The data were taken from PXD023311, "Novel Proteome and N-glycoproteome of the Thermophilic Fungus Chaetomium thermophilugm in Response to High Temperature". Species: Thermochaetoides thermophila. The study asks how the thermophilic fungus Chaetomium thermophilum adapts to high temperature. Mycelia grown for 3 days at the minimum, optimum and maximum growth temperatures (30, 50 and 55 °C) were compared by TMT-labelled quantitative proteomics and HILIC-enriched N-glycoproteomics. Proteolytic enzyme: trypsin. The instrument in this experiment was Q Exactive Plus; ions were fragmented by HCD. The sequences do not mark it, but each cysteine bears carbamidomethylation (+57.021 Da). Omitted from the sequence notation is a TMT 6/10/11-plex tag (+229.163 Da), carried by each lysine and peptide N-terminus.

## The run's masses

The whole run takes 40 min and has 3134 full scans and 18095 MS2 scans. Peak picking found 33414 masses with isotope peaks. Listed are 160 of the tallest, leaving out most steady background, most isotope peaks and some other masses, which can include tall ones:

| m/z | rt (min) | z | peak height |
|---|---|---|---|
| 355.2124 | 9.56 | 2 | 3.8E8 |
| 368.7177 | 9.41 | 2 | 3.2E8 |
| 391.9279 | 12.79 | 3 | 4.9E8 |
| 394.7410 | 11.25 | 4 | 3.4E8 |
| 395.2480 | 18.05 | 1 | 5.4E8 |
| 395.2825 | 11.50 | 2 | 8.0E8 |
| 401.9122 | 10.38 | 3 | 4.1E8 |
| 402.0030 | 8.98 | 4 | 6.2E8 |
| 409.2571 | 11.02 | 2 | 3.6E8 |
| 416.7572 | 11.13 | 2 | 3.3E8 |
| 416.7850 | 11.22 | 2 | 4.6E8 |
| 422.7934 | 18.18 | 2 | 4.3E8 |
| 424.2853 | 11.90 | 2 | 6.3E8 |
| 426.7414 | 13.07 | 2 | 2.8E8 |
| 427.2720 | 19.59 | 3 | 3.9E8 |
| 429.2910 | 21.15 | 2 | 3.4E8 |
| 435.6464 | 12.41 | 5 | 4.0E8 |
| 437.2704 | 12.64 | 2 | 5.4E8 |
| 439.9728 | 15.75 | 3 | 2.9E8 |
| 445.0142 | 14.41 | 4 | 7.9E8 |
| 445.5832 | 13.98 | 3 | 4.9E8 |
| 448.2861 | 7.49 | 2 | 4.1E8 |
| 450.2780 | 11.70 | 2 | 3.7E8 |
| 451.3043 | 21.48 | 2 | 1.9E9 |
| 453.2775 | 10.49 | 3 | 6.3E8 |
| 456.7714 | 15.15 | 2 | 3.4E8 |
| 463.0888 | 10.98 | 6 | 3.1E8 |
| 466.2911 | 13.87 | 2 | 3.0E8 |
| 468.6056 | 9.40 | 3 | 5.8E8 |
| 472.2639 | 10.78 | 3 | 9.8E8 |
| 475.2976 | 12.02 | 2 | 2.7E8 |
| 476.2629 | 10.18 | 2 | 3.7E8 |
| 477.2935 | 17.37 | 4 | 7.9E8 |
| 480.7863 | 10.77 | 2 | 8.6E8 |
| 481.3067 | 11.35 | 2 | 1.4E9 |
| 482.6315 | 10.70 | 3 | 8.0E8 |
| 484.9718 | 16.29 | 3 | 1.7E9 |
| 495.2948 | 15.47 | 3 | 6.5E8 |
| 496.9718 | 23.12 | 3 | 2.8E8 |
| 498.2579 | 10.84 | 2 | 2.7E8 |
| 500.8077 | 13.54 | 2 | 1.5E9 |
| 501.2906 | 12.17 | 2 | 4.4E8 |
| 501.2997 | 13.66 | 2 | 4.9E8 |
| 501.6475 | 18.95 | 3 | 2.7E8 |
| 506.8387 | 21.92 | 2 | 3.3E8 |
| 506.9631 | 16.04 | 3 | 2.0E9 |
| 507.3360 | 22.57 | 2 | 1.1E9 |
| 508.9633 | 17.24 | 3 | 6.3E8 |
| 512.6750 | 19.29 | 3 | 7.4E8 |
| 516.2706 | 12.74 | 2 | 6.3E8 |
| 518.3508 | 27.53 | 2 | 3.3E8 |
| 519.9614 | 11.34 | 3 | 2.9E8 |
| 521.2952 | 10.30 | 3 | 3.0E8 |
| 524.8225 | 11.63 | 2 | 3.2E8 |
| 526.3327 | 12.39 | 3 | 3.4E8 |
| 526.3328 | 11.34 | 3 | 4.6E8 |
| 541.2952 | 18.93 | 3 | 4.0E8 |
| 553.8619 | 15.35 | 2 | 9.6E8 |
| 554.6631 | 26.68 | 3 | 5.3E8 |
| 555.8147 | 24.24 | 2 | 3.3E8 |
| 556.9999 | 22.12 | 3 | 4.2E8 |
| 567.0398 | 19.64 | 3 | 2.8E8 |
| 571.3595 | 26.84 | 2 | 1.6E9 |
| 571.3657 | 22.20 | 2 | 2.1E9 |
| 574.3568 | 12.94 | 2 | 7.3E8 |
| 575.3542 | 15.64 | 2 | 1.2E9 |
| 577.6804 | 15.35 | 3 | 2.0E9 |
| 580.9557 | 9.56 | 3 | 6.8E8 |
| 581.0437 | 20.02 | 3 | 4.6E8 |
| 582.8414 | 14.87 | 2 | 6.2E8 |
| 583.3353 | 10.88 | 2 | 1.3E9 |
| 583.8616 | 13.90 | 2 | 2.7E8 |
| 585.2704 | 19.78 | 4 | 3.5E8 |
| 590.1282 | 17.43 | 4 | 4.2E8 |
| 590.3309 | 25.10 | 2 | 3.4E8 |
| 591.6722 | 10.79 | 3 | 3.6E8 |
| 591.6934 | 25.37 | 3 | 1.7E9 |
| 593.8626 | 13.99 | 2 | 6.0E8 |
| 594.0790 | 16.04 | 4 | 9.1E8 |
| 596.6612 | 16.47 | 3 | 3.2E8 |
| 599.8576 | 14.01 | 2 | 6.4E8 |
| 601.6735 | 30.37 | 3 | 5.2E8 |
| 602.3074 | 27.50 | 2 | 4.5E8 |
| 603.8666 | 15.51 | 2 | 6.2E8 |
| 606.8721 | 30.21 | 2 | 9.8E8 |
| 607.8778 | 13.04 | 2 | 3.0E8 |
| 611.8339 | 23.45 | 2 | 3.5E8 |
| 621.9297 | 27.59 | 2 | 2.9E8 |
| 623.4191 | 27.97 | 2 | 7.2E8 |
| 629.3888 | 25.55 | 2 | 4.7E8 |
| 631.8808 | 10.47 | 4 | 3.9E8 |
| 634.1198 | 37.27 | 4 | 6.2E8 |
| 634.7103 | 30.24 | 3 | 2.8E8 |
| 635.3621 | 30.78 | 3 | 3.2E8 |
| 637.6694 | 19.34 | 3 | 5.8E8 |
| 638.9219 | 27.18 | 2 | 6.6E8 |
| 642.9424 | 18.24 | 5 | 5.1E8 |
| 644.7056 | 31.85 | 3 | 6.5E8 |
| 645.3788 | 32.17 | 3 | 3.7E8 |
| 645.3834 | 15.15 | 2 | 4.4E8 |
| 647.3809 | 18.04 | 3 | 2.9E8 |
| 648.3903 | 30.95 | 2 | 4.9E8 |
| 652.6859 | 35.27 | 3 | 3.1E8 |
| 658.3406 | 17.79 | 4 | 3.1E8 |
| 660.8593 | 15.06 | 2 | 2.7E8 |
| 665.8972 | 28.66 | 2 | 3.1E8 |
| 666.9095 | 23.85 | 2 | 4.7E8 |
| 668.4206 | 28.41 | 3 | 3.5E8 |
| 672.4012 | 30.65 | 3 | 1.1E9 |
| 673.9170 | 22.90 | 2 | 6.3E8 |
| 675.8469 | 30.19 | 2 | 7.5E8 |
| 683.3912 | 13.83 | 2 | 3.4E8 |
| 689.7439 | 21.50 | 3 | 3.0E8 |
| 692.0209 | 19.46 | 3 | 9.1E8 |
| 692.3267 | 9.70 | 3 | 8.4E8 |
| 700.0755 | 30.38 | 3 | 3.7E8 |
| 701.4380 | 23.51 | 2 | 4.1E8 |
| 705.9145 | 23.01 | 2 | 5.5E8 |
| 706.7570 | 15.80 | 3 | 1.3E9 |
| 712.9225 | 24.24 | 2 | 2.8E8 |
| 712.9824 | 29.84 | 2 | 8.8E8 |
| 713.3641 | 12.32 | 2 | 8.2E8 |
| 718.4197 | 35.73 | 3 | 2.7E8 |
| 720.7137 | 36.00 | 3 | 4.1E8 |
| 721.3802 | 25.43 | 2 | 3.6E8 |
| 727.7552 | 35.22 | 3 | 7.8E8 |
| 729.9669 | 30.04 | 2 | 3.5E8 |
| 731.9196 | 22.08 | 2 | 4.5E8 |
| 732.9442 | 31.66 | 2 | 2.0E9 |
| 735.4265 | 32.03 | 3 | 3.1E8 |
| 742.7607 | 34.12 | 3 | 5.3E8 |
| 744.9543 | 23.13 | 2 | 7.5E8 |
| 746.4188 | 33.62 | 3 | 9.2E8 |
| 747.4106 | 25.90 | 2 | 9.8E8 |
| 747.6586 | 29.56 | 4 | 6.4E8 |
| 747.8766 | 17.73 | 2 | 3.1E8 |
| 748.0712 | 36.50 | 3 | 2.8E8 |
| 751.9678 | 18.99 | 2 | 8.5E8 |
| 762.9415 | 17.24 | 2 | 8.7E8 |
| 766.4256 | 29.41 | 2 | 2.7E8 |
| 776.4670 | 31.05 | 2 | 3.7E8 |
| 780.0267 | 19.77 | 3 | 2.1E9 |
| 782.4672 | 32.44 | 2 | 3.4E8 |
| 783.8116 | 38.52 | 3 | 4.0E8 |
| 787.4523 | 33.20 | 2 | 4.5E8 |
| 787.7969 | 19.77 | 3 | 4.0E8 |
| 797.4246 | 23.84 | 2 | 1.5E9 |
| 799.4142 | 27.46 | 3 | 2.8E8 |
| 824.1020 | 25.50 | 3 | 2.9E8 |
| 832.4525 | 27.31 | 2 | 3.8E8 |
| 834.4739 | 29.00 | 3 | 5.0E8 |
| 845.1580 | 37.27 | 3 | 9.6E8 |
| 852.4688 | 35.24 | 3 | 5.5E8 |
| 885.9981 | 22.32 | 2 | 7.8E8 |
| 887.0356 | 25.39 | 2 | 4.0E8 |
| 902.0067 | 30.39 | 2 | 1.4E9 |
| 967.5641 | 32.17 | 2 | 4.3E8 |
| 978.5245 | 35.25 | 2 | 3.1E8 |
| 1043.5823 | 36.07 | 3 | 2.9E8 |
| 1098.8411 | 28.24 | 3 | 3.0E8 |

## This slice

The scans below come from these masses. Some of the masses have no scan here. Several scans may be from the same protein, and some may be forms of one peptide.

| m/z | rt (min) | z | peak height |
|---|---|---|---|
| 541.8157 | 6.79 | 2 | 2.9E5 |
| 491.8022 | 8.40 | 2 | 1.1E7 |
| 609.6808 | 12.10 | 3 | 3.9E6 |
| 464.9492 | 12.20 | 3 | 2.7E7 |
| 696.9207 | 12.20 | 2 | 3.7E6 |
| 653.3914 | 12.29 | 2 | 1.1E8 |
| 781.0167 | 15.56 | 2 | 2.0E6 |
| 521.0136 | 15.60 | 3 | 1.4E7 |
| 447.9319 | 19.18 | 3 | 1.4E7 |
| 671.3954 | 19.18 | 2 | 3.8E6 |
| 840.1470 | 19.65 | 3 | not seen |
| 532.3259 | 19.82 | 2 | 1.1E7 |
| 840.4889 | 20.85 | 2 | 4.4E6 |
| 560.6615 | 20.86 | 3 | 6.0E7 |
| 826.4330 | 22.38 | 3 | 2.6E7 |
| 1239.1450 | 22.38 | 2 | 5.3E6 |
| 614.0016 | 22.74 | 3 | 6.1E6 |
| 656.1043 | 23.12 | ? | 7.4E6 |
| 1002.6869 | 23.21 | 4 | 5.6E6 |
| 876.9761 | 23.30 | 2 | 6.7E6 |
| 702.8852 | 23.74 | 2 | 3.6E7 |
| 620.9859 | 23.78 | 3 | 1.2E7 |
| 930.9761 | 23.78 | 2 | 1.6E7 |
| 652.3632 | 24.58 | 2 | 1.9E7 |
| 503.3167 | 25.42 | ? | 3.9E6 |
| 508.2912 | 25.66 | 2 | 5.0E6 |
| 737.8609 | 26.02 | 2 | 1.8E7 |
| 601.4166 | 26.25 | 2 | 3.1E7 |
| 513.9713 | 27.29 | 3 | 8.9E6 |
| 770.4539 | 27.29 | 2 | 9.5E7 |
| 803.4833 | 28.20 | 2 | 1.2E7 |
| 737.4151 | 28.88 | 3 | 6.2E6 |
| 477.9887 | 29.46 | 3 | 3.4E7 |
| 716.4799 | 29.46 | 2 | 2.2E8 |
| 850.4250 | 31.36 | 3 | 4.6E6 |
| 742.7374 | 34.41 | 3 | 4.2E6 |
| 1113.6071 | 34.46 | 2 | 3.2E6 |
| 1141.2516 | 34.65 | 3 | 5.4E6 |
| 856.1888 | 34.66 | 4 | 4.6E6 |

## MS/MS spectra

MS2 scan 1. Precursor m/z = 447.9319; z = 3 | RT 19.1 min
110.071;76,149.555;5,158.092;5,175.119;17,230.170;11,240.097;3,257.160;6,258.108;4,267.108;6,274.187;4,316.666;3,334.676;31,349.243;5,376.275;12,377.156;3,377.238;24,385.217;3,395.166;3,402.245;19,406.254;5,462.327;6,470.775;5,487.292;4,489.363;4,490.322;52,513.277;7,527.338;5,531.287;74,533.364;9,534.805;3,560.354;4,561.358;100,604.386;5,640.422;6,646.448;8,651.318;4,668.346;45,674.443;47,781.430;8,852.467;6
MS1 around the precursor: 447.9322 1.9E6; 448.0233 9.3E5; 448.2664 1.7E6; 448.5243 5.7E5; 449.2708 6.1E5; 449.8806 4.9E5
Likeliest peptide: FLALHEQVR (prob. 99%)
Marked peaks: {"H immonium": 110.071, "y1-NH3": 158.092, "y1": 175.119, "whole tag": 230.170, "EQ-H2O internal": 240.097, "y2-NH3": 257.160, "EQ internal": 258.108, "HE internal": 267.108, "y2": 274.187, "y5^2": 334.676, "a1": 349.243, "HEQ-H2O internal": 377.156, "b1": 377.238, "y3-NH3": 385.217, "HEQ internal": 395.166, "y3": 402.245, "b5^2": 406.254, "a2": 462.327, "b6^2": 470.775, "b2": 490.322, "y4-H2O": 513.277, "y4": 531.287, "a3": 533.364, "b7^2": 534.805, "b3": 561.358, "a4": 646.448, "y5-NH3": 651.318, "y5": 668.346, "b4": 674.443, "y6": 781.430, "y7": 852.467}

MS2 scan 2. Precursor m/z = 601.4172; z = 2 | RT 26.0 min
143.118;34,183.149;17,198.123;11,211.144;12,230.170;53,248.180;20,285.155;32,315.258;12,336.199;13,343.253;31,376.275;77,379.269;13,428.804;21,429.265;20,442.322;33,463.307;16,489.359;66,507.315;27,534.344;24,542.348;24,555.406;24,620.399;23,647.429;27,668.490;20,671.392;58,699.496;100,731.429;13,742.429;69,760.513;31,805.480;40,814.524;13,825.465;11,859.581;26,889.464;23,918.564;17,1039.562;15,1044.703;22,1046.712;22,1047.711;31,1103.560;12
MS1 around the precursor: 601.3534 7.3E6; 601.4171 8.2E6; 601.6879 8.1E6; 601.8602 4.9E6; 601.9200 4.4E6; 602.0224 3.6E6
Likeliest peptide: LVILASK (prob. 50%) / LVLLASK (prob. 50%)
Leucine and isoleucine cannot be told apart here.
Marked peaks (best match): {"whole tag": 230.170, "a1": 315.258, "b1": 343.253, "y1": 376.275, "b2": 442.322, "y2": 463.307, "y3": 534.344, "b3": 555.406, "y4": 647.429, "b4": 668.490, "y5": 760.513, "y6": 859.581}
Probable co-eluting peptide: AQLEAM(ox)VDPLIK/3 at m/z 601.35, with b2 429.265, y2 489.359, b3 542.348, b4 671.392, y4 699.496, b5 742.429, y5 814.524, b6 889.464, b8 1103.560

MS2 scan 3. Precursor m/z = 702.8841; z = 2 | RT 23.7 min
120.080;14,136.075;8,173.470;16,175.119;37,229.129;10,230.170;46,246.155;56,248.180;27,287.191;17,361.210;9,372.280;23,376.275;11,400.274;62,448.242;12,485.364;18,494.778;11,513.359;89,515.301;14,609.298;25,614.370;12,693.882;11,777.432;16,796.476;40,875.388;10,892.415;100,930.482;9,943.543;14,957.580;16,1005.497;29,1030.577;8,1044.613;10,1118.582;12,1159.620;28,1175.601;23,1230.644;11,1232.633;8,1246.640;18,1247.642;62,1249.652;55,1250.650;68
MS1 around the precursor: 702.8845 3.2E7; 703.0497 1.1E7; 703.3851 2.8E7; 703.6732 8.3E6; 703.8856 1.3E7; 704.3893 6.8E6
Likeliest peptide: GLLPGEFSEAR (prob. 99%)
Marked peaks: {"F immonium": 120.080, "y1": 175.119, "y2-NH3": 229.129, "whole tag": 230.170, "y2": 246.155, "b1": 287.191, "a2": 372.280, "b2": 400.274, "a3": 485.364, "b3": 513.359, "y5": 609.298, "p-H2O^2": 693.882, "b6": 796.476, "y8-NH3": 875.388, "y8": 892.415, "b7": 943.543, "y9": 1005.497, "b8": 1030.577, "y10": 1118.582, "b9": 1159.620, "b10": 1230.644}

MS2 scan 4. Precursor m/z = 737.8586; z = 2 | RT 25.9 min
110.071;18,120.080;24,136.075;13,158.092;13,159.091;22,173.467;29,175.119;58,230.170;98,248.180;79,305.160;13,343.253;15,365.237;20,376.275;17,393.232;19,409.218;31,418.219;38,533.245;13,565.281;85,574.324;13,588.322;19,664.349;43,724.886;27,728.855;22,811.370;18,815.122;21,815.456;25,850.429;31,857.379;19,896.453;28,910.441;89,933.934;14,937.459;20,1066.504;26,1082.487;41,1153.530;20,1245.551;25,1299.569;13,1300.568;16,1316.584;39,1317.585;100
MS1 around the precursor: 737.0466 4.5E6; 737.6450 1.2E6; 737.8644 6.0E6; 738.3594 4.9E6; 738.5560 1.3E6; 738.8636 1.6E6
Likeliest peptide: YGDVWSESFR (prob. 99%)
Marked peaks: {"F immonium": 120.080, "Y immonium": 136.075, "y1-NH3": 158.092, "W immonium": 159.091, "y1": 175.119, "whole tag": 230.170, "y2-NH3": 305.160, "a1": 365.237, "b1": 393.232, "y3": 409.218, "b3": 565.281, "b4": 664.349, "p-H2O^2": 728.855, "y6": 811.370, "b5": 850.429, "y7": 910.441, "b6": 937.459, "b7": 1066.504, "y9": 1082.487, "b8": 1153.530}

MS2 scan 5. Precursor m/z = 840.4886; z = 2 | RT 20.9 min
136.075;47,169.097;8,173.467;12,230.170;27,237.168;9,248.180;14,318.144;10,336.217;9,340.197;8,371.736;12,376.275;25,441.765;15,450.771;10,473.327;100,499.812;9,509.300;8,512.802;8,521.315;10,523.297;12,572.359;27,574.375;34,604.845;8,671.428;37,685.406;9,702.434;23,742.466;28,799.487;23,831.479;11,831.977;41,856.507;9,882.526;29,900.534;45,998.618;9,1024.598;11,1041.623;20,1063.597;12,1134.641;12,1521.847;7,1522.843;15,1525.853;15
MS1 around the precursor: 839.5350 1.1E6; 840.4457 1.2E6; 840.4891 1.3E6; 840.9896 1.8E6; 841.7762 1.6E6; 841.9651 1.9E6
Likeliest peptide: LEIGREEFTK (prob. 60%)
Marked peaks: {"whole tag": 230.170, "y1": 376.275, "y8^2": 604.845, "p-H2O^2": 831.479, "p-NH3^2": 831.977}

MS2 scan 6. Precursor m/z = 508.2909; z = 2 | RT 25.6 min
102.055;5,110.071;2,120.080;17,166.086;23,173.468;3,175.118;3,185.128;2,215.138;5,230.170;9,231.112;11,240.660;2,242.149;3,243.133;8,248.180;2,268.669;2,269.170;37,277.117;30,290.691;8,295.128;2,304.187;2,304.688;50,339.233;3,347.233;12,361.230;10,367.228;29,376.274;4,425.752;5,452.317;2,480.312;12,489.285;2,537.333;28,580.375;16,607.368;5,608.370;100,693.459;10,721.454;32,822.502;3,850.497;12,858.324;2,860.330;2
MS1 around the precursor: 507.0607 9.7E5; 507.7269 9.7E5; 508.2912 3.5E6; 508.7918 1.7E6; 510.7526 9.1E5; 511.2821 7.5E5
Likeliest peptide: HIGALEF (prob. 99%)
Marked peaks: {"E immonium": 102.055, "H immonium": 110.071, "F immonium": 120.080, "y1": 166.086, "AL internal": 185.128, "LE-CO internal": 215.138, "whole tag": 230.170, "IGA internal": 242.149, "LE internal": 243.133, "y2-H2O": 277.117, "y2": 295.128, "b4^2": 304.688, "a1": 339.233, "b5^2": 361.230, "b1": 367.228, "b6^2": 425.752, "a2": 452.317, "b2": 480.312, "b3": 537.333, "a4": 580.375, "b4": 608.370, "a5": 693.459, "b5": 721.454, "a6": 822.502, "b6": 850.497}

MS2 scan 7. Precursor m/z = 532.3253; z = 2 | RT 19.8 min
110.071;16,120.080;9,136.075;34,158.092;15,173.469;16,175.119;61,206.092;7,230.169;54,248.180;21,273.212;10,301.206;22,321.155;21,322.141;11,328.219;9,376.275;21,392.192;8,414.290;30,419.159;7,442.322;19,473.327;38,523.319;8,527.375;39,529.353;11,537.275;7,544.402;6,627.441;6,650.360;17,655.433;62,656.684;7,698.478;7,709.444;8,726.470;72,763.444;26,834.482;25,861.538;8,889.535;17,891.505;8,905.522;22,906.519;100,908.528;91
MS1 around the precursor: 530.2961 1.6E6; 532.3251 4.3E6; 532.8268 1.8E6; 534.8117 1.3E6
Likeliest peptide: ALLQAYR (prob. 99%)
Marked peaks: {"Y immonium": 136.075, "y1-NH3": 158.092, "y1": 175.119, "whole tag": 230.169, "a1": 273.212, "b1": 301.206, "y2-NH3": 321.155, "y3-NH3": 392.192, "b2": 414.290, "p-H2O^2": 523.319, "b3": 527.375, "y4": 537.275, "a4": 627.441, "y5": 650.360, "b4": 655.433, "a5": 698.478, "b5-NH3": 709.444, "b5": 726.470, "y6": 763.444, "a6": 861.538, "b6": 889.535}

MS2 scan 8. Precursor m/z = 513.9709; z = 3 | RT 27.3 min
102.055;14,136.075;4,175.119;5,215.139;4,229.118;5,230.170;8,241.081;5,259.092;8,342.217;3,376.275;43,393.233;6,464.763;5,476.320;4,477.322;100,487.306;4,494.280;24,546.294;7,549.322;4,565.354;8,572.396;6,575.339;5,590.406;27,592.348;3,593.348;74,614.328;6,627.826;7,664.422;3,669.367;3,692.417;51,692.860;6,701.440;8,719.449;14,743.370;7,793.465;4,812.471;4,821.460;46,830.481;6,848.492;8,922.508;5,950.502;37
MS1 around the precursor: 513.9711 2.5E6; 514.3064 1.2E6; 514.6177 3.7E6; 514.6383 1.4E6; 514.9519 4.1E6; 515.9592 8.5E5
Likeliest peptide: YTVVEELTK (prob. 99%)
Marked peaks: {"E immonium": 102.055, "Y immonium": 136.075, "LT internal": 215.139, "VE internal": 229.118, "whole tag": 230.170, "EE-H2O internal": 241.081, "EE internal": 259.092, "y1": 376.275, "b1": 393.233, "y2": 477.322, "b2": 494.280, "a3": 565.354, "y3-H2O": 572.396, "b3-H2O": 575.339, "y3": 590.406, "b3": 593.348, "a4": 664.422, "b4": 692.417, "y4-H2O": 701.440, "y4": 719.449, "a5": 793.465, "b5": 821.460, "y5-H2O": 830.481, "y5": 848.492, "a6": 922.508, "b6": 950.502}

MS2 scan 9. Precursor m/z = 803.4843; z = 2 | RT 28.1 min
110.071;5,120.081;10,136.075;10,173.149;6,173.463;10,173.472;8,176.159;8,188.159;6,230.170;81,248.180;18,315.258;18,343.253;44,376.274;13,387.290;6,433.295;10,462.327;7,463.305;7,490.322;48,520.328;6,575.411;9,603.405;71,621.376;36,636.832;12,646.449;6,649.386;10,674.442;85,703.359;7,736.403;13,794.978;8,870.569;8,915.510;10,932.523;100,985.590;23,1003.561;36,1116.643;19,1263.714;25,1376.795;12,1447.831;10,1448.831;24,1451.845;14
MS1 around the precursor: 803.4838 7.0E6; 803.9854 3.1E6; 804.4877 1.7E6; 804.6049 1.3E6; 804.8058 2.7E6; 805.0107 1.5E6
Likeliest peptide: no reliable match

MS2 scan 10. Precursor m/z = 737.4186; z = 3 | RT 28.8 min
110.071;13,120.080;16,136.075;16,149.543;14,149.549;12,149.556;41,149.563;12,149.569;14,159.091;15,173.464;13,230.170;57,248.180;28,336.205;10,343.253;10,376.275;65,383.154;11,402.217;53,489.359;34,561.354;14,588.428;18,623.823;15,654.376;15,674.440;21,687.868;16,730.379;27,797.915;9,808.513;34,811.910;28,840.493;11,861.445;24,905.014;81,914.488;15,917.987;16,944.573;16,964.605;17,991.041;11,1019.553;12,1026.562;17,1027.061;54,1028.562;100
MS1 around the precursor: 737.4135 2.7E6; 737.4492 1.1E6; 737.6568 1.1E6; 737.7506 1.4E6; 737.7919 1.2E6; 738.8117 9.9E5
Likeliest peptide: GDLRPYWEGVGYVIK (prob. 99%)
Marked peaks: {"Y immonium": 136.075, "W immonium": 159.091, "whole tag": 230.170, "b4^2": 336.205, "y1": 376.275, "b2": 402.217, "y2": 489.359, "y3": 588.428, "b8^2": 623.823, "b4-NH3": 654.376, "b11^2": 730.379, "y5": 808.513, "b12^2": 811.910, "b13^2": 861.445, "y13^2": 905.014, "b6-NH3": 914.488, "b14^2": 917.987, "y7": 964.605}

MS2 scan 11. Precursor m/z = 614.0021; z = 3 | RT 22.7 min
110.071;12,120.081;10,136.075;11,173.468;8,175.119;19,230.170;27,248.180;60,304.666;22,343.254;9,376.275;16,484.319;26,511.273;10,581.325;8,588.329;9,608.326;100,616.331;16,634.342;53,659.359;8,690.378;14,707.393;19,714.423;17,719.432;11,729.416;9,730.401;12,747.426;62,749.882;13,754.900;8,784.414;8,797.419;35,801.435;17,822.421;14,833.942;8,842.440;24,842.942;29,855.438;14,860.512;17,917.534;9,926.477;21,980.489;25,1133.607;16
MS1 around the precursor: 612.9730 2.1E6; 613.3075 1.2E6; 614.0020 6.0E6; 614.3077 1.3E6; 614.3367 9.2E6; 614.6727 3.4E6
Likeliest peptide: VMSSILGTDVPAHAGR (prob. 99%)
Marked peaks: {"H immonium": 110.071, "y1": 175.119, "whole tag": 230.170, "y6^2": 304.666, "y5": 511.273, "y6": 608.326, "b4-H2O": 616.331, "b4": 634.342, "y7": 707.393, "a5": 719.432, "b5-H2O": 729.416, "b5": 747.426, "y8": 822.421, "b6": 860.512, "b7": 917.534, "y10": 980.489, "b9": 1133.607}

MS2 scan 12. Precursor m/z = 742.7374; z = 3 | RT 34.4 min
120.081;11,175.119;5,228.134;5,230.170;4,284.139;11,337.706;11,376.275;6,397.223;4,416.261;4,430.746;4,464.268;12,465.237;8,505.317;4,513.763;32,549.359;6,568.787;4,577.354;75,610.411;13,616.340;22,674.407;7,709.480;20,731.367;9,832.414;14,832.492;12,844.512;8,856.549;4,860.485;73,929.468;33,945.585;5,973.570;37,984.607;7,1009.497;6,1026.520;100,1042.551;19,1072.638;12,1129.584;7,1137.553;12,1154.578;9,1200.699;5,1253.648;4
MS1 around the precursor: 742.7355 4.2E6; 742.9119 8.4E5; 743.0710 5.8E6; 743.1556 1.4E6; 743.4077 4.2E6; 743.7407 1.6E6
Likeliest peptide: SFLPWLVQPPTDAEQLR (prob. 99%)
Marked peaks: {"F immonium": 120.081, "y1": 175.119, "VQ internal": 228.134, "whole tag": 230.170, "PW internal": 284.139, "LPW internal": 397.223, "y3": 416.261, "b2": 464.268, "y8^2": 465.237, "y9^2": 513.763, "a3": 549.359, "y10-H2O^2": 568.787, "b3": 577.354, "y5": 616.340, "b4": 674.407, "y6": 731.367, "y7": 832.414, "a5": 832.492, "b5": 860.485, "y8": 929.468, "b6": 973.570, "y9-NH3": 1009.497, "y9": 1026.520, "b7": 1072.638, "y10-NH3": 1137.553, "y10": 1154.578, "b8": 1200.699, "y11": 1253.648}
Probable co-eluting peptide: APVLVFAGLSPITQEGELR/3 at m/z 742.76, with b4 610.411, b5 709.480, b6 856.549, b8 984.607, y9 1042.551, y10 1129.584

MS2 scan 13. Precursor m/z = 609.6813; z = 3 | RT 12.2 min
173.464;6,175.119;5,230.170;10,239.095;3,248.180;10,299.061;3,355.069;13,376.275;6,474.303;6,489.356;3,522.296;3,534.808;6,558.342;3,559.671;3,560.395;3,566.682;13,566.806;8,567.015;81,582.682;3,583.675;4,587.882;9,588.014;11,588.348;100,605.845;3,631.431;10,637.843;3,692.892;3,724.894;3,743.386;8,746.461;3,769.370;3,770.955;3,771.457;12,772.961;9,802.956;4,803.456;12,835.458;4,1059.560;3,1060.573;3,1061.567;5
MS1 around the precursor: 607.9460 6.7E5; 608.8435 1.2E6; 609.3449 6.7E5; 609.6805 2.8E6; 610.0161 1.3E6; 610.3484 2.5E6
Likeliest peptide: M(ox)KEM(ox)ADAALK (prob. 90%)
Marked peaks: {"whole tag": 230.170, "y1": 376.275, "y2": 489.356, "y3": 560.395, "p-CH4SO^3": 588.348, "y4": 631.431, "y5": 746.461}

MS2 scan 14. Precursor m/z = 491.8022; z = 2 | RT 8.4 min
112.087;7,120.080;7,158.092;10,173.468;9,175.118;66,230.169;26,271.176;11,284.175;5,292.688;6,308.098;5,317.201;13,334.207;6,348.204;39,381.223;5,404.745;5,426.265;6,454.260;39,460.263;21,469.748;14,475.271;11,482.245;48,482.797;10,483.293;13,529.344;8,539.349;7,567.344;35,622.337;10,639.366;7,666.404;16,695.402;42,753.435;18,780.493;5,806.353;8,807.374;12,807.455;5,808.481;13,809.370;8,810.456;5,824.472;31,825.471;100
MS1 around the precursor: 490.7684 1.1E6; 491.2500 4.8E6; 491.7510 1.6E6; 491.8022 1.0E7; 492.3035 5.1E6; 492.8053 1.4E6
Likeliest peptide: none found

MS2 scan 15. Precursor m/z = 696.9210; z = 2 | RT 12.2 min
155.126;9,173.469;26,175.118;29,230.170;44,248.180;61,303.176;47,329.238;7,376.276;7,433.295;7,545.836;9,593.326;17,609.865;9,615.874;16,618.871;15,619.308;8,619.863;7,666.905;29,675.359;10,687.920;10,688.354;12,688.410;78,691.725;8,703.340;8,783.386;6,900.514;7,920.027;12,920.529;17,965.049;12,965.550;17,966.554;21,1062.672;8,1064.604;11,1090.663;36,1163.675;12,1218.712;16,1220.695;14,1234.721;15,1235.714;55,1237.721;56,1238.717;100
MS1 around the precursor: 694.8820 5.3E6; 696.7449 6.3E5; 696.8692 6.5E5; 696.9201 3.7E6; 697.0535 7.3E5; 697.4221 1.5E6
Likeliest peptide: VKQFEQR (prob. 85%)
Marked peaks: {"y1": 175.118, "whole tag": 230.170, "y2": 303.176, "b1": 329.238, "b5^2": 545.836, "b6^2": 609.865, "p-H2O^2": 687.920, "p-NH3^2": 688.410, "a5": 1062.672, "y6": 1064.604, "b5": 1090.663, "b6": 1218.712}

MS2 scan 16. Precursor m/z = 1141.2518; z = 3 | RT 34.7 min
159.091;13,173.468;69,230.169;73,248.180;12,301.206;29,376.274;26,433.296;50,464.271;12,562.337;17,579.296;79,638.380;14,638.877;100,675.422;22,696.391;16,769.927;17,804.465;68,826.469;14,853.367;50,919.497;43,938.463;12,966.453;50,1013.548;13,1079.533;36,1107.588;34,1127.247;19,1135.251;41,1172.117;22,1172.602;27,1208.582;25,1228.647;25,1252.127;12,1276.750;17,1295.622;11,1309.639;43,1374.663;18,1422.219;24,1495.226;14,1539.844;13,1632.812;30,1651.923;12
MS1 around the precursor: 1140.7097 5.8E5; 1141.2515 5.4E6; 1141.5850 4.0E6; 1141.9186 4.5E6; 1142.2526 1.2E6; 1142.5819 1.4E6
Likeliest peptide: AYDCNIIESTTSWLFDKN(deam)EIEGK (prob. 99%)
Marked peaks: {"W immonium": 159.091, "whole tag": 230.169, "b1": 301.206, "y1": 376.274, "y2": 433.296, "b2": 464.271, "y3": 562.337, "b3": 579.296, "y7^2": 638.877, "y4": 675.422, "y8^2": 696.391, "y9^2": 769.927, "y5": 804.465, "y10^2": 826.469, "b5": 853.367, "y6": 919.497, "a6": 938.463, "b6": 966.453, "y13^2": 1013.548, "b7": 1079.533, "y15^2": 1107.588, "p-H2O^3": 1135.251, "y16^2": 1172.117, "b8": 1208.582, "y17^2": 1228.647, "b17^2": 1252.127, "y7": 1276.750, "b9": 1295.622, "b18^2": 1309.639, "y20^2": 1422.219, "b21^2": 1495.226, "y10": 1651.923}

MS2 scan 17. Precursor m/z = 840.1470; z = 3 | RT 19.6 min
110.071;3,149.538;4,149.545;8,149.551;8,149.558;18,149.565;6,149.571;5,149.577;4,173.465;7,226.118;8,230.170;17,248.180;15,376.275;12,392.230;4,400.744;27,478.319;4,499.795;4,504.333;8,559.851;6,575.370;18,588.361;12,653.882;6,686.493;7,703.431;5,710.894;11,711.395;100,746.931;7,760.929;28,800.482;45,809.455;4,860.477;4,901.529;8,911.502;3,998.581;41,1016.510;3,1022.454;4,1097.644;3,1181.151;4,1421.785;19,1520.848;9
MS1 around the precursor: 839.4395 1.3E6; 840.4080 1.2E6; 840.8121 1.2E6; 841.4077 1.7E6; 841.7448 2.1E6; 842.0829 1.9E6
Likeliest peptide: VKPTAYGMDVPTPQAQK (prob. 99%)
Marked peaks: {"PQ internal": 226.118, "whole tag": 230.170, "y1": 376.275, "y5-NH3^2": 392.230, "y5^2": 400.744, "b5^2": 478.319, "y7^2": 499.795, "y2": 504.333, "b6^2": 559.851, "y3": 575.370, "b7^2": 588.361, "b8^2": 653.882, "b2": 686.493, "y4": 703.431, "b9^2": 711.395, "b10^2": 760.929, "y5": 800.482, "b11^2": 809.455, "y6": 901.529, "y7": 998.581, "y8": 1097.644, "b9": 1421.785, "b10": 1520.848}

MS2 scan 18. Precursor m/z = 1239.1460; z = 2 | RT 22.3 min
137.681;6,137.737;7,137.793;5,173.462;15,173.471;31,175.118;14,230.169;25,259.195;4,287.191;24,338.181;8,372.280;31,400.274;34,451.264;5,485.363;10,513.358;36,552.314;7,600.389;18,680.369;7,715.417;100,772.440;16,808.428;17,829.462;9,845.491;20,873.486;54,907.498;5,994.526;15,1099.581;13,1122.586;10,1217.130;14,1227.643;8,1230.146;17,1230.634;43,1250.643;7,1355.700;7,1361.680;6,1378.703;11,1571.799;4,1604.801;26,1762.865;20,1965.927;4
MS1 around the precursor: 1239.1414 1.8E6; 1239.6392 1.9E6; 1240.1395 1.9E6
Likeliest peptide: GILSDGTPEQQQSVQQTLYR (prob. 99%)
Marked peaks: {"y1": 175.118, "whole tag": 230.169, "a1": 259.195, "b1": 287.191, "y2": 338.181, "a2": 372.280, "b2": 400.274, "y3": 451.264, "a3": 485.363, "b3": 513.358, "y4": 552.314, "b4": 600.389, "y5": 680.369, "b5": 715.417, "b6": 772.440, "y6": 808.428, "a7": 845.491, "b7": 873.486, "y7": 907.498, "y8": 994.526, "b9": 1099.581, "y9": 1122.586, "b10": 1227.643, "p-H2O^2": 1230.146, "p-NH3^2": 1230.634, "y10": 1250.643, "b11": 1355.700, "y11-NH3": 1361.680, "y11": 1378.703, "y13": 1604.801, "y15": 1762.865}

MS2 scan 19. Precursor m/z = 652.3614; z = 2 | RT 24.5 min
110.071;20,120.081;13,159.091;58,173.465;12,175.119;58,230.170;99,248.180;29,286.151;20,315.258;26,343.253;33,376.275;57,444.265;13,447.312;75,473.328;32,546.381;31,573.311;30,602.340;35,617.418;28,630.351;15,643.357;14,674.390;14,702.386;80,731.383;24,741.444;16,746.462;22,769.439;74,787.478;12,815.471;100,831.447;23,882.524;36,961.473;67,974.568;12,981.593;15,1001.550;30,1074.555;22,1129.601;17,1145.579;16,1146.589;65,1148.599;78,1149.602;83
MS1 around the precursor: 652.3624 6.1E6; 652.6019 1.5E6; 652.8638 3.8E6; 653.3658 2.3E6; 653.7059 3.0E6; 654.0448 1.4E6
Likeliest peptide: ITEELWQR (prob. 99%)
Marked peaks: {"W immonium": 159.091, "y1": 175.119, "whole tag": 230.170, "y2-NH3": 286.151, "a1": 315.258, "b1": 343.253, "y4": 602.340, "p-H2O^2": 643.357, "a4": 674.390, "b4": 702.386, "y5": 731.383, "a5": 787.478, "b5": 815.471, "y7": 961.473, "b6": 1001.550, "b7": 1129.601}

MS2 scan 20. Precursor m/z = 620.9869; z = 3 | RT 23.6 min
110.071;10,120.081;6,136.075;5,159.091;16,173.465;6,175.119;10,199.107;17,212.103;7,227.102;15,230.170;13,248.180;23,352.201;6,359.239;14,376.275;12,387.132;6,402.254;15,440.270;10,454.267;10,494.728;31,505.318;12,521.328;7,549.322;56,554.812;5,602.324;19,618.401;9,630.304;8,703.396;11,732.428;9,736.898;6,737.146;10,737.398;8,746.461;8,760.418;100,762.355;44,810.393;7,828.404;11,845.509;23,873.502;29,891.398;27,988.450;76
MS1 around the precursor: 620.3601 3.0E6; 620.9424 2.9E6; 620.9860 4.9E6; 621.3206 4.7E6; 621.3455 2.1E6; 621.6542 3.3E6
Likeliest peptide: TAFPGGIPECGADALR (prob. 99%)
Marked peaks: {"F immonium": 120.081, "y1": 175.119, "PE-CO internal": 199.107, "PGG internal": 212.103, "PE internal": 227.102, "whole tag": 230.170, "y3": 359.239, "PEC internal": 387.132, "b2": 402.254, "y9^2": 494.728, "a3": 521.328, "b3": 549.322, "y6": 602.324, "b5": 703.396, "a6": 732.428, "b6": 760.418, "y7": 762.355, "a7": 845.509, "b7": 873.502, "y8": 891.398, "y9": 988.450}
Probable co-eluting peptide: GDGGGGPTWVQIEK/3 at m/z 620.34, with y1 376.275, y2 505.318, y3 618.401, b6 630.304, y4 746.461, b8 828.404

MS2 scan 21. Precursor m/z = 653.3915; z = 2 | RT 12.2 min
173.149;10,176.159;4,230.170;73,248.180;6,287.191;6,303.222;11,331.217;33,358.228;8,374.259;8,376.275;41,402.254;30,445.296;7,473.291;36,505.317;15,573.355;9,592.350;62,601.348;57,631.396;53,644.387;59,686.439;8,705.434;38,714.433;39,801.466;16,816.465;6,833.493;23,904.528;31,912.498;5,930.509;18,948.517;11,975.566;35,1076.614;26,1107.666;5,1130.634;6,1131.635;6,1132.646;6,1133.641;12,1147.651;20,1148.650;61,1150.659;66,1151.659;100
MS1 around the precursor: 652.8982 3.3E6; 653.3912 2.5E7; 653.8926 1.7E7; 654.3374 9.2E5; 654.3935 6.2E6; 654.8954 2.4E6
Likeliest peptide: TAAQISEK (prob. 99%)
Marked peaks: {"whole tag": 230.170, "a1": 303.222, "b1": 331.217, "a2": 374.259, "y1": 376.275, "b2": 402.254, "a3": 445.296, "b3": 473.291, "y2": 505.317, "a4": 573.355, "y3": 592.350, "b4": 601.348, "p-H2O^2": 644.387, "a5": 686.439, "y4": 705.434, "b5": 714.433, "b6": 801.466, "y5-NH3": 816.465, "y5": 833.493, "y6": 904.528, "b7-H2O": 912.498, "b7": 930.509, "y7": 975.566}

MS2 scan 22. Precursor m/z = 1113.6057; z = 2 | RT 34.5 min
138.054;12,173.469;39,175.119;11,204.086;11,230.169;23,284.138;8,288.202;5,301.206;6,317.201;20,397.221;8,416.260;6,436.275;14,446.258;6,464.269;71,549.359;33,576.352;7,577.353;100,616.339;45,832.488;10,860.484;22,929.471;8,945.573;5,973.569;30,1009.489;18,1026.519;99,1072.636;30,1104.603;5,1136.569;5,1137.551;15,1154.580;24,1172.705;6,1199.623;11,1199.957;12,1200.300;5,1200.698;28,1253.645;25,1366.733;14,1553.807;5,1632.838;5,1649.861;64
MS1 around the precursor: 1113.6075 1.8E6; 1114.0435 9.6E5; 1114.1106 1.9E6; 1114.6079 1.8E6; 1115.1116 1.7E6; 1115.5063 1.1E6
Same neutral mass as scan 12, at another charge and at about the same time. The peaks in common include scan 12's b8, y1, y3, y5, y8, y9, y10 and y11.
Likeliest peptide: SFLPWLVQPPTDAEQLR (prob. 99%)
Marked peaks: {"y1": 175.119, "whole tag": 230.169, "PW internal": 284.138, "y2": 288.202, "b1": 317.201, "LPW internal": 397.221, "y3": 416.260, "a2": 436.275, "b2-H2O": 446.258, "b2": 464.269, "a3": 549.359, "b3": 577.353, "y5": 616.339, "a5": 832.488, "b5": 860.484, "y8": 929.471, "a6": 945.573, "b6": 973.569, "y9-NH3": 1009.489, "y9": 1026.519, "b7": 1072.636, "p-H2O^2": 1104.603, "y10-H2O": 1136.569, "y10-NH3": 1137.551, "y10": 1154.580, "a8": 1172.705, "b8": 1200.698, "y11": 1253.645, "y12": 1366.733, "y14-NH3": 1632.838, "y14": 1649.861}

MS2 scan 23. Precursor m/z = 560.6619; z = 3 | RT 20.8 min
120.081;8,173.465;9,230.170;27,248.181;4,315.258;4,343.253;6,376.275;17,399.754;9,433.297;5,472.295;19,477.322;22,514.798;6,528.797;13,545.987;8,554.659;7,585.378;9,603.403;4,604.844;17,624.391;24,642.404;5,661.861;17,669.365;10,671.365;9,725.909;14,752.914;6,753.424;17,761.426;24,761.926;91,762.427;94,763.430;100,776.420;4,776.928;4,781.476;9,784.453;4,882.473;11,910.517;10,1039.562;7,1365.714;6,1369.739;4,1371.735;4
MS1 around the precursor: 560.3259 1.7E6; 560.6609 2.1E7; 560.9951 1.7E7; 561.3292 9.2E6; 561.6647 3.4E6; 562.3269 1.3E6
Likeliest peptide: LEIGREEFTK (prob. 99%)
Marked peaks: {"F immonium": 120.081, "whole tag": 230.170, "a1": 315.258, "b1": 343.253, "y1": 376.275, "b5^2": 399.754, "b2": 472.295, "y2": 477.322, "b7^2": 528.797, "p-H2O^3": 554.659, "b3": 585.378, "y8^2": 604.844, "y3": 624.391, "b4": 642.404, "y9^2": 669.365, "b5-NH3": 781.476, "y5": 882.473, "b6-NH3": 910.517, "b7-NH3": 1039.562}

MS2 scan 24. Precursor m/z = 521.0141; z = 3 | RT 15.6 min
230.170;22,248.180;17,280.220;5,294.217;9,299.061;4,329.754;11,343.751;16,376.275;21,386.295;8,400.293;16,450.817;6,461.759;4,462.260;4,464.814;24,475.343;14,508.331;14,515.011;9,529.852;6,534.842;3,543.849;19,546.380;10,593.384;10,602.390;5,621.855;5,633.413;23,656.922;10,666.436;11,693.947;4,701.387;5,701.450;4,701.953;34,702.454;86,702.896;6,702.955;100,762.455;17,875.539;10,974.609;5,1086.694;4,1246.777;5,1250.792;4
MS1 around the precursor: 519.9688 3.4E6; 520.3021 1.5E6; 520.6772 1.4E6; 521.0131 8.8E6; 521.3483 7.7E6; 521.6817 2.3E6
Likeliest peptide: KVLESAVK (prob. 99%)
Marked peaks: {"whole tag": 230.170, "b1^2": 294.217, "b2^2": 343.751, "y1": 376.275, "b3^2": 400.293, "b4^2": 464.814, "y2": 475.343, "b5^2": 508.331, "p-H2O^3": 515.011, "b6-H2O^2": 534.842, "b6^2": 543.849, "y3": 546.380, "b7^2": 593.384, "y4": 633.413, "y5": 762.455, "y6": 875.539, "y7": 974.609, "b6": 1086.694}

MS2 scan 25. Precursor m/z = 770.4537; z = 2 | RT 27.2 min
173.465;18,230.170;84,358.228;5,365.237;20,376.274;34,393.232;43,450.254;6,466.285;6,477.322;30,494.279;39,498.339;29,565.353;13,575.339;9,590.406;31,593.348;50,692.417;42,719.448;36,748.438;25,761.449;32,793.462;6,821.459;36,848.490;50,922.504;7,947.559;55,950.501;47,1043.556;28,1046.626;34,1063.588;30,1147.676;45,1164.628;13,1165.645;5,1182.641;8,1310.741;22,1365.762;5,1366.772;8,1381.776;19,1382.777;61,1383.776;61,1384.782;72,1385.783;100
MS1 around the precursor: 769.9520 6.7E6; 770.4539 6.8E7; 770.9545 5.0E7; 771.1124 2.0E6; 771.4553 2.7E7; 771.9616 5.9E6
The same neutral mass as scan 8, at another charge and at about the same time. Recurring here: that scan's b4, b5, b6, y1, y2, y3, y4 and y5.
Likeliest peptide: YTVVEELTK (prob. 99%)
Marked peaks: {"whole tag": 230.170, "a1": 365.237, "y1": 376.274, "b1": 393.232, "a2": 466.285, "y2": 477.322, "b2": 494.279, "a3": 565.353, "b3-H2O": 575.339, "y3": 590.406, "b3": 593.348, "b4": 692.417, "y4": 719.448, "p-H2O^2": 761.449, "a5": 793.462, "b5": 821.459, "y5": 848.490, "a6": 922.504, "y6": 947.559, "b6": 950.501, "y7": 1046.626, "b7": 1063.588, "y8": 1147.676, "b8": 1164.628}

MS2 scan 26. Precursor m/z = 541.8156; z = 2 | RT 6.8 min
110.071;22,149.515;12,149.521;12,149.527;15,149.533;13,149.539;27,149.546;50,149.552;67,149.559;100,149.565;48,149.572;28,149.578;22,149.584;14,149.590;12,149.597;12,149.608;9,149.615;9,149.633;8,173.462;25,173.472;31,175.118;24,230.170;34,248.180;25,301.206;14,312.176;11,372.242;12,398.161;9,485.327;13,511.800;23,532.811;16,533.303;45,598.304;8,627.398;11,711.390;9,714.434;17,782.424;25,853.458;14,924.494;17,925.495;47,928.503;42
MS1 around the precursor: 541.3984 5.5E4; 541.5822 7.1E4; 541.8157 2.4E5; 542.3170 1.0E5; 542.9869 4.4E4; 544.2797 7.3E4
Likeliest peptide: AAIAASHGR (prob. 99%)
Marked peaks: {"H immonium": 110.071, "y1": 175.118, "whole tag": 230.170, "b1": 301.206, "b2": 372.242, "b3": 485.327, "p-H2O^2": 532.811, "p-NH3^2": 533.303, "y6": 598.304, "b5": 627.398, "y7": 711.390, "b6": 714.434, "y8": 782.424}

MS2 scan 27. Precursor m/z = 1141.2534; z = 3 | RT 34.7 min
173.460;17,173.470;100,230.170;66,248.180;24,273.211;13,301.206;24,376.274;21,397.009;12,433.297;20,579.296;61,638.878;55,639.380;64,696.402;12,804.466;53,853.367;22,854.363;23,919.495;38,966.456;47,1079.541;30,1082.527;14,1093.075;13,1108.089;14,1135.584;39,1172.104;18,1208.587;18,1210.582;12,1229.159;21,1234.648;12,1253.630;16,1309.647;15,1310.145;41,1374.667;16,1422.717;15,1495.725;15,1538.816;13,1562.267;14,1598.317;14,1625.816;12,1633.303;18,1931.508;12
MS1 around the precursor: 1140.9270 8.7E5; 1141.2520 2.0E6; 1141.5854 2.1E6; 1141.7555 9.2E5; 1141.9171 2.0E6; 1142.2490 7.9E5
The same precursor as scan 16 and at about the same time. Shared peaks include that scan's b18^2, y1, y2, y5, y6, y7^2, y8^2 and y16^2.
Likeliest peptide: AYDCNIIESTTSWLFDKN(deam)EIEGK (prob. 99%)
Marked peaks: {"whole tag": 230.170, "a1": 273.211, "b1": 301.206, "y1": 376.274, "y2": 433.297, "b3": 579.296, "y7^2": 638.878, "y7^2 isotope": 639.380, "y8^2": 696.402, "y5": 804.466, "b5": 853.367, "b5 isotope": 854.363, "y6": 919.495, "b6": 966.456, "b7": 1079.541, "p-NH3^3": 1135.584, "y16^2": 1172.104, "b8": 1208.587, "b18^2": 1309.647, "b18^2 isotope": 1310.145}

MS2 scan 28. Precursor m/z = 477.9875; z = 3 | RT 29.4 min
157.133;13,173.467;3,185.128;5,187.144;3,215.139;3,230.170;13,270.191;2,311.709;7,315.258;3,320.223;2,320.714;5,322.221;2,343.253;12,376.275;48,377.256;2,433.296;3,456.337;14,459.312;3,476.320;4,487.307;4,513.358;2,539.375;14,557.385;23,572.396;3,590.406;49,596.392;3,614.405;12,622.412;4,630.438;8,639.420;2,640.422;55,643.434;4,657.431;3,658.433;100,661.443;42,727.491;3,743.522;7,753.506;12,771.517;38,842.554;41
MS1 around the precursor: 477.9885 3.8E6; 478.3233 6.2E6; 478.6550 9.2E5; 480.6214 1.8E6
Likeliest peptide: LLTTIAITK (prob. 99%)
Marked peaks: {"IA-CO internal": 157.133, "IA internal": 185.128, "LT-CO internal": 187.144, "LT internal": 215.139, "whole tag": 230.170, "a1": 315.258, "y4-H2O^2": 322.221, "b1": 343.253, "y1": 376.275, "b2": 456.337, "y2-H2O": 459.312, "b3-H2O": 539.375, "b3": 557.385, "y3-H2O": 572.396, "y3": 590.406, "a4": 630.438, "b4-H2O": 640.422, "y4-H2O": 643.434, "b4": 658.433, "y4": 661.443, "a5": 743.522, "b5-H2O": 753.506, "b5": 771.517, "b6": 842.554}

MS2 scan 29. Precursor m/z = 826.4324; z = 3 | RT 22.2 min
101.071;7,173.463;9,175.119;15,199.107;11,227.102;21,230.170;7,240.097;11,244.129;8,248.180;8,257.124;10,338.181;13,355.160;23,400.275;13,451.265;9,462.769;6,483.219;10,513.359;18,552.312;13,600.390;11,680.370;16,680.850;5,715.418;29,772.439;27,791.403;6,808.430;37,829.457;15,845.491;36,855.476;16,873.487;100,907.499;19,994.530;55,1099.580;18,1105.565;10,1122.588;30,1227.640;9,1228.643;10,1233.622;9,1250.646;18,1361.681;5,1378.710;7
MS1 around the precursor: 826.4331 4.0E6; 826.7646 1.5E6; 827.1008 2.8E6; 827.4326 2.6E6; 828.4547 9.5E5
Same neutral mass as scan 18, in a different charge state and at about the same time. The peaks in common include that scan's y4, y5, y6, y7, y8, y9, y10 and y11.
Likeliest peptide: GILSDGTPEQQQSVQQTLYR (prob. 99%)
Marked peaks: {"Q immonium": 101.071, "y1": 175.119, "TP internal": 199.107, "PE internal": 227.102, "whole tag": 230.170, "QQ internal": 257.124, "y2": 338.181, "PEQ internal": 355.160, "b2": 400.275, "y3": 451.265, "PEQQ internal": 483.219, "b3": 513.359, "y4": 552.312, "b4": 600.390, "y5": 680.370, "y11-H2O^2": 680.850, "b5": 715.418, "b6": 772.439, "y6-NH3": 791.403, "y6": 808.430, "a7": 845.491, "b7-H2O": 855.476, "b7": 873.487, "y7": 907.499, "y8": 994.530, "b9": 1099.580, "y9-NH3": 1105.565, "y9": 1122.588, "b10": 1227.640, "b10 isotope": 1228.643, "y10-NH3": 1233.622, "y10": 1250.646, "y11-NH3": 1361.681, "y11": 1378.710}

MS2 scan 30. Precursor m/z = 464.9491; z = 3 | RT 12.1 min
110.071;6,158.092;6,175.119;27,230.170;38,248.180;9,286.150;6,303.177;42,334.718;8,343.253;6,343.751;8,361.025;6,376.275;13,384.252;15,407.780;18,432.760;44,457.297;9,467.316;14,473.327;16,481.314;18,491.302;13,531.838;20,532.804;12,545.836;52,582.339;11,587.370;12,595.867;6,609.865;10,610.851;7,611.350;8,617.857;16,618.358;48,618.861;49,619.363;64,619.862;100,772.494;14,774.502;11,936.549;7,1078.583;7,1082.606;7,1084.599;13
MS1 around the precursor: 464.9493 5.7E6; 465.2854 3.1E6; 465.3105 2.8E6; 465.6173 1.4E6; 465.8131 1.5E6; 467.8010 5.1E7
The same neutral mass as scan 15, at another charge and at about the same time. The peaks in common include scan 15's b5^2, b6^2, y1 and y2.
Likeliest peptide: VKQFEQR (prob. 99%)
Marked peaks: {"y1-NH3": 158.092, "y1": 175.119, "whole tag": 230.170, "y2-NH3": 286.150, "y2": 303.177, "b2^2": 343.751, "b3^2": 407.780, "b4^2": 481.314, "y6^2": 532.804, "b5^2": 545.836, "b6^2": 609.865}

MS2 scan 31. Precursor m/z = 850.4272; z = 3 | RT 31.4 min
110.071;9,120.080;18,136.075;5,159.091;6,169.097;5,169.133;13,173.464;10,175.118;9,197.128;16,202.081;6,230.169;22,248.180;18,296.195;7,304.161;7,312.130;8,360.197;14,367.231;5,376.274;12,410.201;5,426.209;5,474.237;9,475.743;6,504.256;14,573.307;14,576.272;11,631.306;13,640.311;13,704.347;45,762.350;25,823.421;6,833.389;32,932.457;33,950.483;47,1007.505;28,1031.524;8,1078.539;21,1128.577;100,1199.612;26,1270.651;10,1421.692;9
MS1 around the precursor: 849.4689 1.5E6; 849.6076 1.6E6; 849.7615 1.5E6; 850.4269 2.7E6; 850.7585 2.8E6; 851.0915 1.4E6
Likeliest peptide: EDVMFVGANSAAPVVAWTDNAR (prob. 99%)
Marked peaks: {"F immonium": 120.080, "W immonium": 159.091, "AP internal": 169.097, "PV-CO internal": 169.133, "y1": 175.118, "PV internal": 197.128, "NS internal": 202.081, "whole tag": 230.169, "PVV internal": 296.195, "y3": 360.197, "APVV internal": 367.231, "b2": 474.237, "b3": 573.307, "y5": 576.272, "b4": 704.347, "y6": 762.350, "y7": 833.389, "y8": 932.457, "b6": 950.483, "b7": 1007.505, "y9": 1031.524, "b8": 1078.539, "y10": 1128.577, "y11": 1199.612, "y12": 1270.651, "b12": 1421.692}

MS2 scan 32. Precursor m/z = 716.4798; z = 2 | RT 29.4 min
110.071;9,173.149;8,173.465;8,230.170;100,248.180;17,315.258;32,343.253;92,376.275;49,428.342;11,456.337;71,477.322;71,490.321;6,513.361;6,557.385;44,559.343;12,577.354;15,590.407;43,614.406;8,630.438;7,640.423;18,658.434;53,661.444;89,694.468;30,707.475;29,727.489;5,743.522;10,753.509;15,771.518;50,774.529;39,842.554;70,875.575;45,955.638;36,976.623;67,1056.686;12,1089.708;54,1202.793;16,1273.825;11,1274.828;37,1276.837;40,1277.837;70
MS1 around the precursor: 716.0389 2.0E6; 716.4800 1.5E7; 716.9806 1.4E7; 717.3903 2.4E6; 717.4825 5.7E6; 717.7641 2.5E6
Same neutral mass as scan 28, in a different charge state and at about the same time. The peaks in common include scan 28's b2, b3, b4, b5, b6, y1, y3 and y4.
Likeliest peptide: LLTTIAITK (prob. 99%)
Marked peaks: {"whole tag": 230.170, "a1": 315.258, "b1": 343.253, "y1": 376.275, "a2": 428.342, "b2": 456.337, "y2": 477.322, "b3": 557.385, "y3": 590.407, "a4": 630.438, "b4-H2O": 640.423, "b4": 658.434, "y4": 661.444, "p-H2O^2": 707.475, "a5": 743.522, "b5-H2O": 753.509, "b5": 771.518, "y5": 774.529, "b6": 842.554, "y6": 875.575, "b7": 955.638, "y7": 976.623, "b8": 1056.686, "y8": 1089.708}

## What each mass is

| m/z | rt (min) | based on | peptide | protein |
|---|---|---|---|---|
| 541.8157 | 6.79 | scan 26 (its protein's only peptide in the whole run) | AAIAASHGR | F-box domain-containing protein (G0SD71) (rests on one peptide) |
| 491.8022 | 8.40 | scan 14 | unknown | - |
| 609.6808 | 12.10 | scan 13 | M(ox)KEM(ox)ADAALK | Valine--tRNA ligase, mitochondrial (G0S102) |
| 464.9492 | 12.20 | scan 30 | VKQFEQR | Putative curved DNA-binding protein (G0S4S7) |
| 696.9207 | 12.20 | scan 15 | VKQFEQR | Putative curved DNA-binding protein (G0S4S7) |
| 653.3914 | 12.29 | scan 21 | TAAQISEK | Putative curved DNA-binding protein (G0S4S7) |
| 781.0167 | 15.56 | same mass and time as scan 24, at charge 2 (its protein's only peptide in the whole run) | KVLESAVK | Protein kinase domain-containing protein (G0S7N3) (rests on one peptide) |
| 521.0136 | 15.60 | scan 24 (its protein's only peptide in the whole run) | KVLESAVK | Protein kinase domain-containing protein (G0S7N3) (rests on one peptide) |
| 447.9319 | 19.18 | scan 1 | FLALHEQVR | Eliminates the production of nonsense-containing-like protein (G0SE91) |
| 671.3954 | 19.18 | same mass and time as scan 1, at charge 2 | FLALHEQVR | Eliminates the production of nonsense-containing-like protein (G0SE91) |
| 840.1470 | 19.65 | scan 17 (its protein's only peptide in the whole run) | VKPTAYGMDVPTPQAQK | DUF7624 domain-containing protein (G0SCS6) (rests on one peptide) |
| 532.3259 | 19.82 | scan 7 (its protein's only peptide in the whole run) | ALLQAYR | Transcription initiation factor IIB (G0S6N6) (rests on one peptide) |
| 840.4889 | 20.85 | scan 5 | LEIGREEFTK (uncertain) | Valine--tRNA ligase, mitochondrial (G0S102), if the peptide is right |
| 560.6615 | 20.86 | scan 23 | LEIGREEFTK | Valine--tRNA ligase, mitochondrial (G0S102) |
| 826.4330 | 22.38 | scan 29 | GILSDGTPEQQQSVQQTLYR | Valine--tRNA ligase, mitochondrial (G0S102) |
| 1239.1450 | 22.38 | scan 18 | GILSDGTPEQQQSVQQTLYR | Valine--tRNA ligase, mitochondrial (G0S102) |
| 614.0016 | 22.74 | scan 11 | VMSSILGTDVPAHAGR | ER membrane protein complex subunit 1 (G0S1S9) |
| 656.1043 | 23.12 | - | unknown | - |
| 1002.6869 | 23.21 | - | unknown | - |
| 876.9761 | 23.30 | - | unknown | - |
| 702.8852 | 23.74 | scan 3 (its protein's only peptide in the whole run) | GLLPGEFSEAR | Mannosyltransferase (G0S7A6) (rests on one peptide) |
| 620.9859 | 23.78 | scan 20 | TAFPGGIPECGADALR | Valine--tRNA ligase, mitochondrial (G0S102) |
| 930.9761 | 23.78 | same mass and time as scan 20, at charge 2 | TAFPGGIPECGADALR | Valine--tRNA ligase, mitochondrial (G0S102) |
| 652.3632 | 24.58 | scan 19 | ITEELWQR | Valine--tRNA ligase, mitochondrial (G0S102) |
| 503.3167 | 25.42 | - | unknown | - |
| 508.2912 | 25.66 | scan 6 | HIGALEF | Methyltransferase-like protein (G0S816) |
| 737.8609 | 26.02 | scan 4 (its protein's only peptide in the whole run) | YGDVWSESFR | 3-methyl-2-oxobutanoate hydroxymethyltransferase (G0SA12) (rests on one peptide) |
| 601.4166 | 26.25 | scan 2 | LVILASK (I or L uncertain) | ER membrane protein complex subunit 1 (G0S1S9) |
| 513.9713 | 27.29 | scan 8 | YTVVEELTK | Valine--tRNA ligase, mitochondrial (G0S102) |
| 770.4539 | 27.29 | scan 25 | YTVVEELTK | Valine--tRNA ligase, mitochondrial (G0S102) |
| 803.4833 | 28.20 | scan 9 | unknown | - |
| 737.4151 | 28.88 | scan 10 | GDLRPYWEGVGYVIK | Eliminates the production of nonsense-containing-like protein (G0SE91) |
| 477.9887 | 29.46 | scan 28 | LLTTIAITK | Putative curved DNA-binding protein (G0S4S7) |
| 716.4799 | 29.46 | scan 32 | LLTTIAITK | Putative curved DNA-binding protein (G0S4S7) |
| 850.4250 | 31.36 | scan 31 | EDVMFVGANSAAPVVAWTDNAR | ER membrane protein complex subunit 1 (G0S1S9) |
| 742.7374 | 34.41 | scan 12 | SFLPWLVQPPTDAEQLR | Eliminates the production of nonsense-containing-like protein (G0SE91) |
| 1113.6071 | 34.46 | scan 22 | SFLPWLVQPPTDAEQLR | Eliminates the production of nonsense-containing-like protein (G0SE91) |
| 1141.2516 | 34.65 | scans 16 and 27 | AYDCNIIESTTSWLFDKN(deam)EIEGK | Putative curved DNA-binding protein (G0S4S7) |
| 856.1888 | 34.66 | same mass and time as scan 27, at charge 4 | AYDCNIIESTTSWLFDKN(deam)EIEGK | Putative curved DNA-binding protein (G0S4S7) |

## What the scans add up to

- Scans 1, 10, 12 and 22: 3 peptides of Eliminates the production of nonsense-containing-like protein (CTHT_0062910, G0SE91, Chaetomium thermophilum). These scans cover residues 218-234, 351-365 and 544-552 of its 1098 residues.
- Scans 2, 11 and 31: 3 peptides of ER membrane protein complex subunit 1 (CTHT_0014680, G0S1S9, Chaetomium thermophilum). These scans cover residues 806-827, 1053-1068 and 1079-1085 of its 1567 residues.
- Scans 8, 13, 18, 19, 20, 23, 25 and 29: 6 peptides of Valine--tRNA ligase, mitochondrial (CTHT_0011860, G0S102, Chaetomium thermophilum). These scans cover residues 175-184, 407-415, 451-460, 673-688, 796-815 and 831-838 of its 1037 residues. Scan 5 may belong here too.
- Scans 15, 16, 21, 27, 28, 30 and 32: 4 peptides of Putative curved DNA-binding protein (CTHT_0023380, G0S4S7, Chaetomium thermophilum). These scans cover residues 23-30, 198-220, 256-262 and 337-345 of its 415 residues.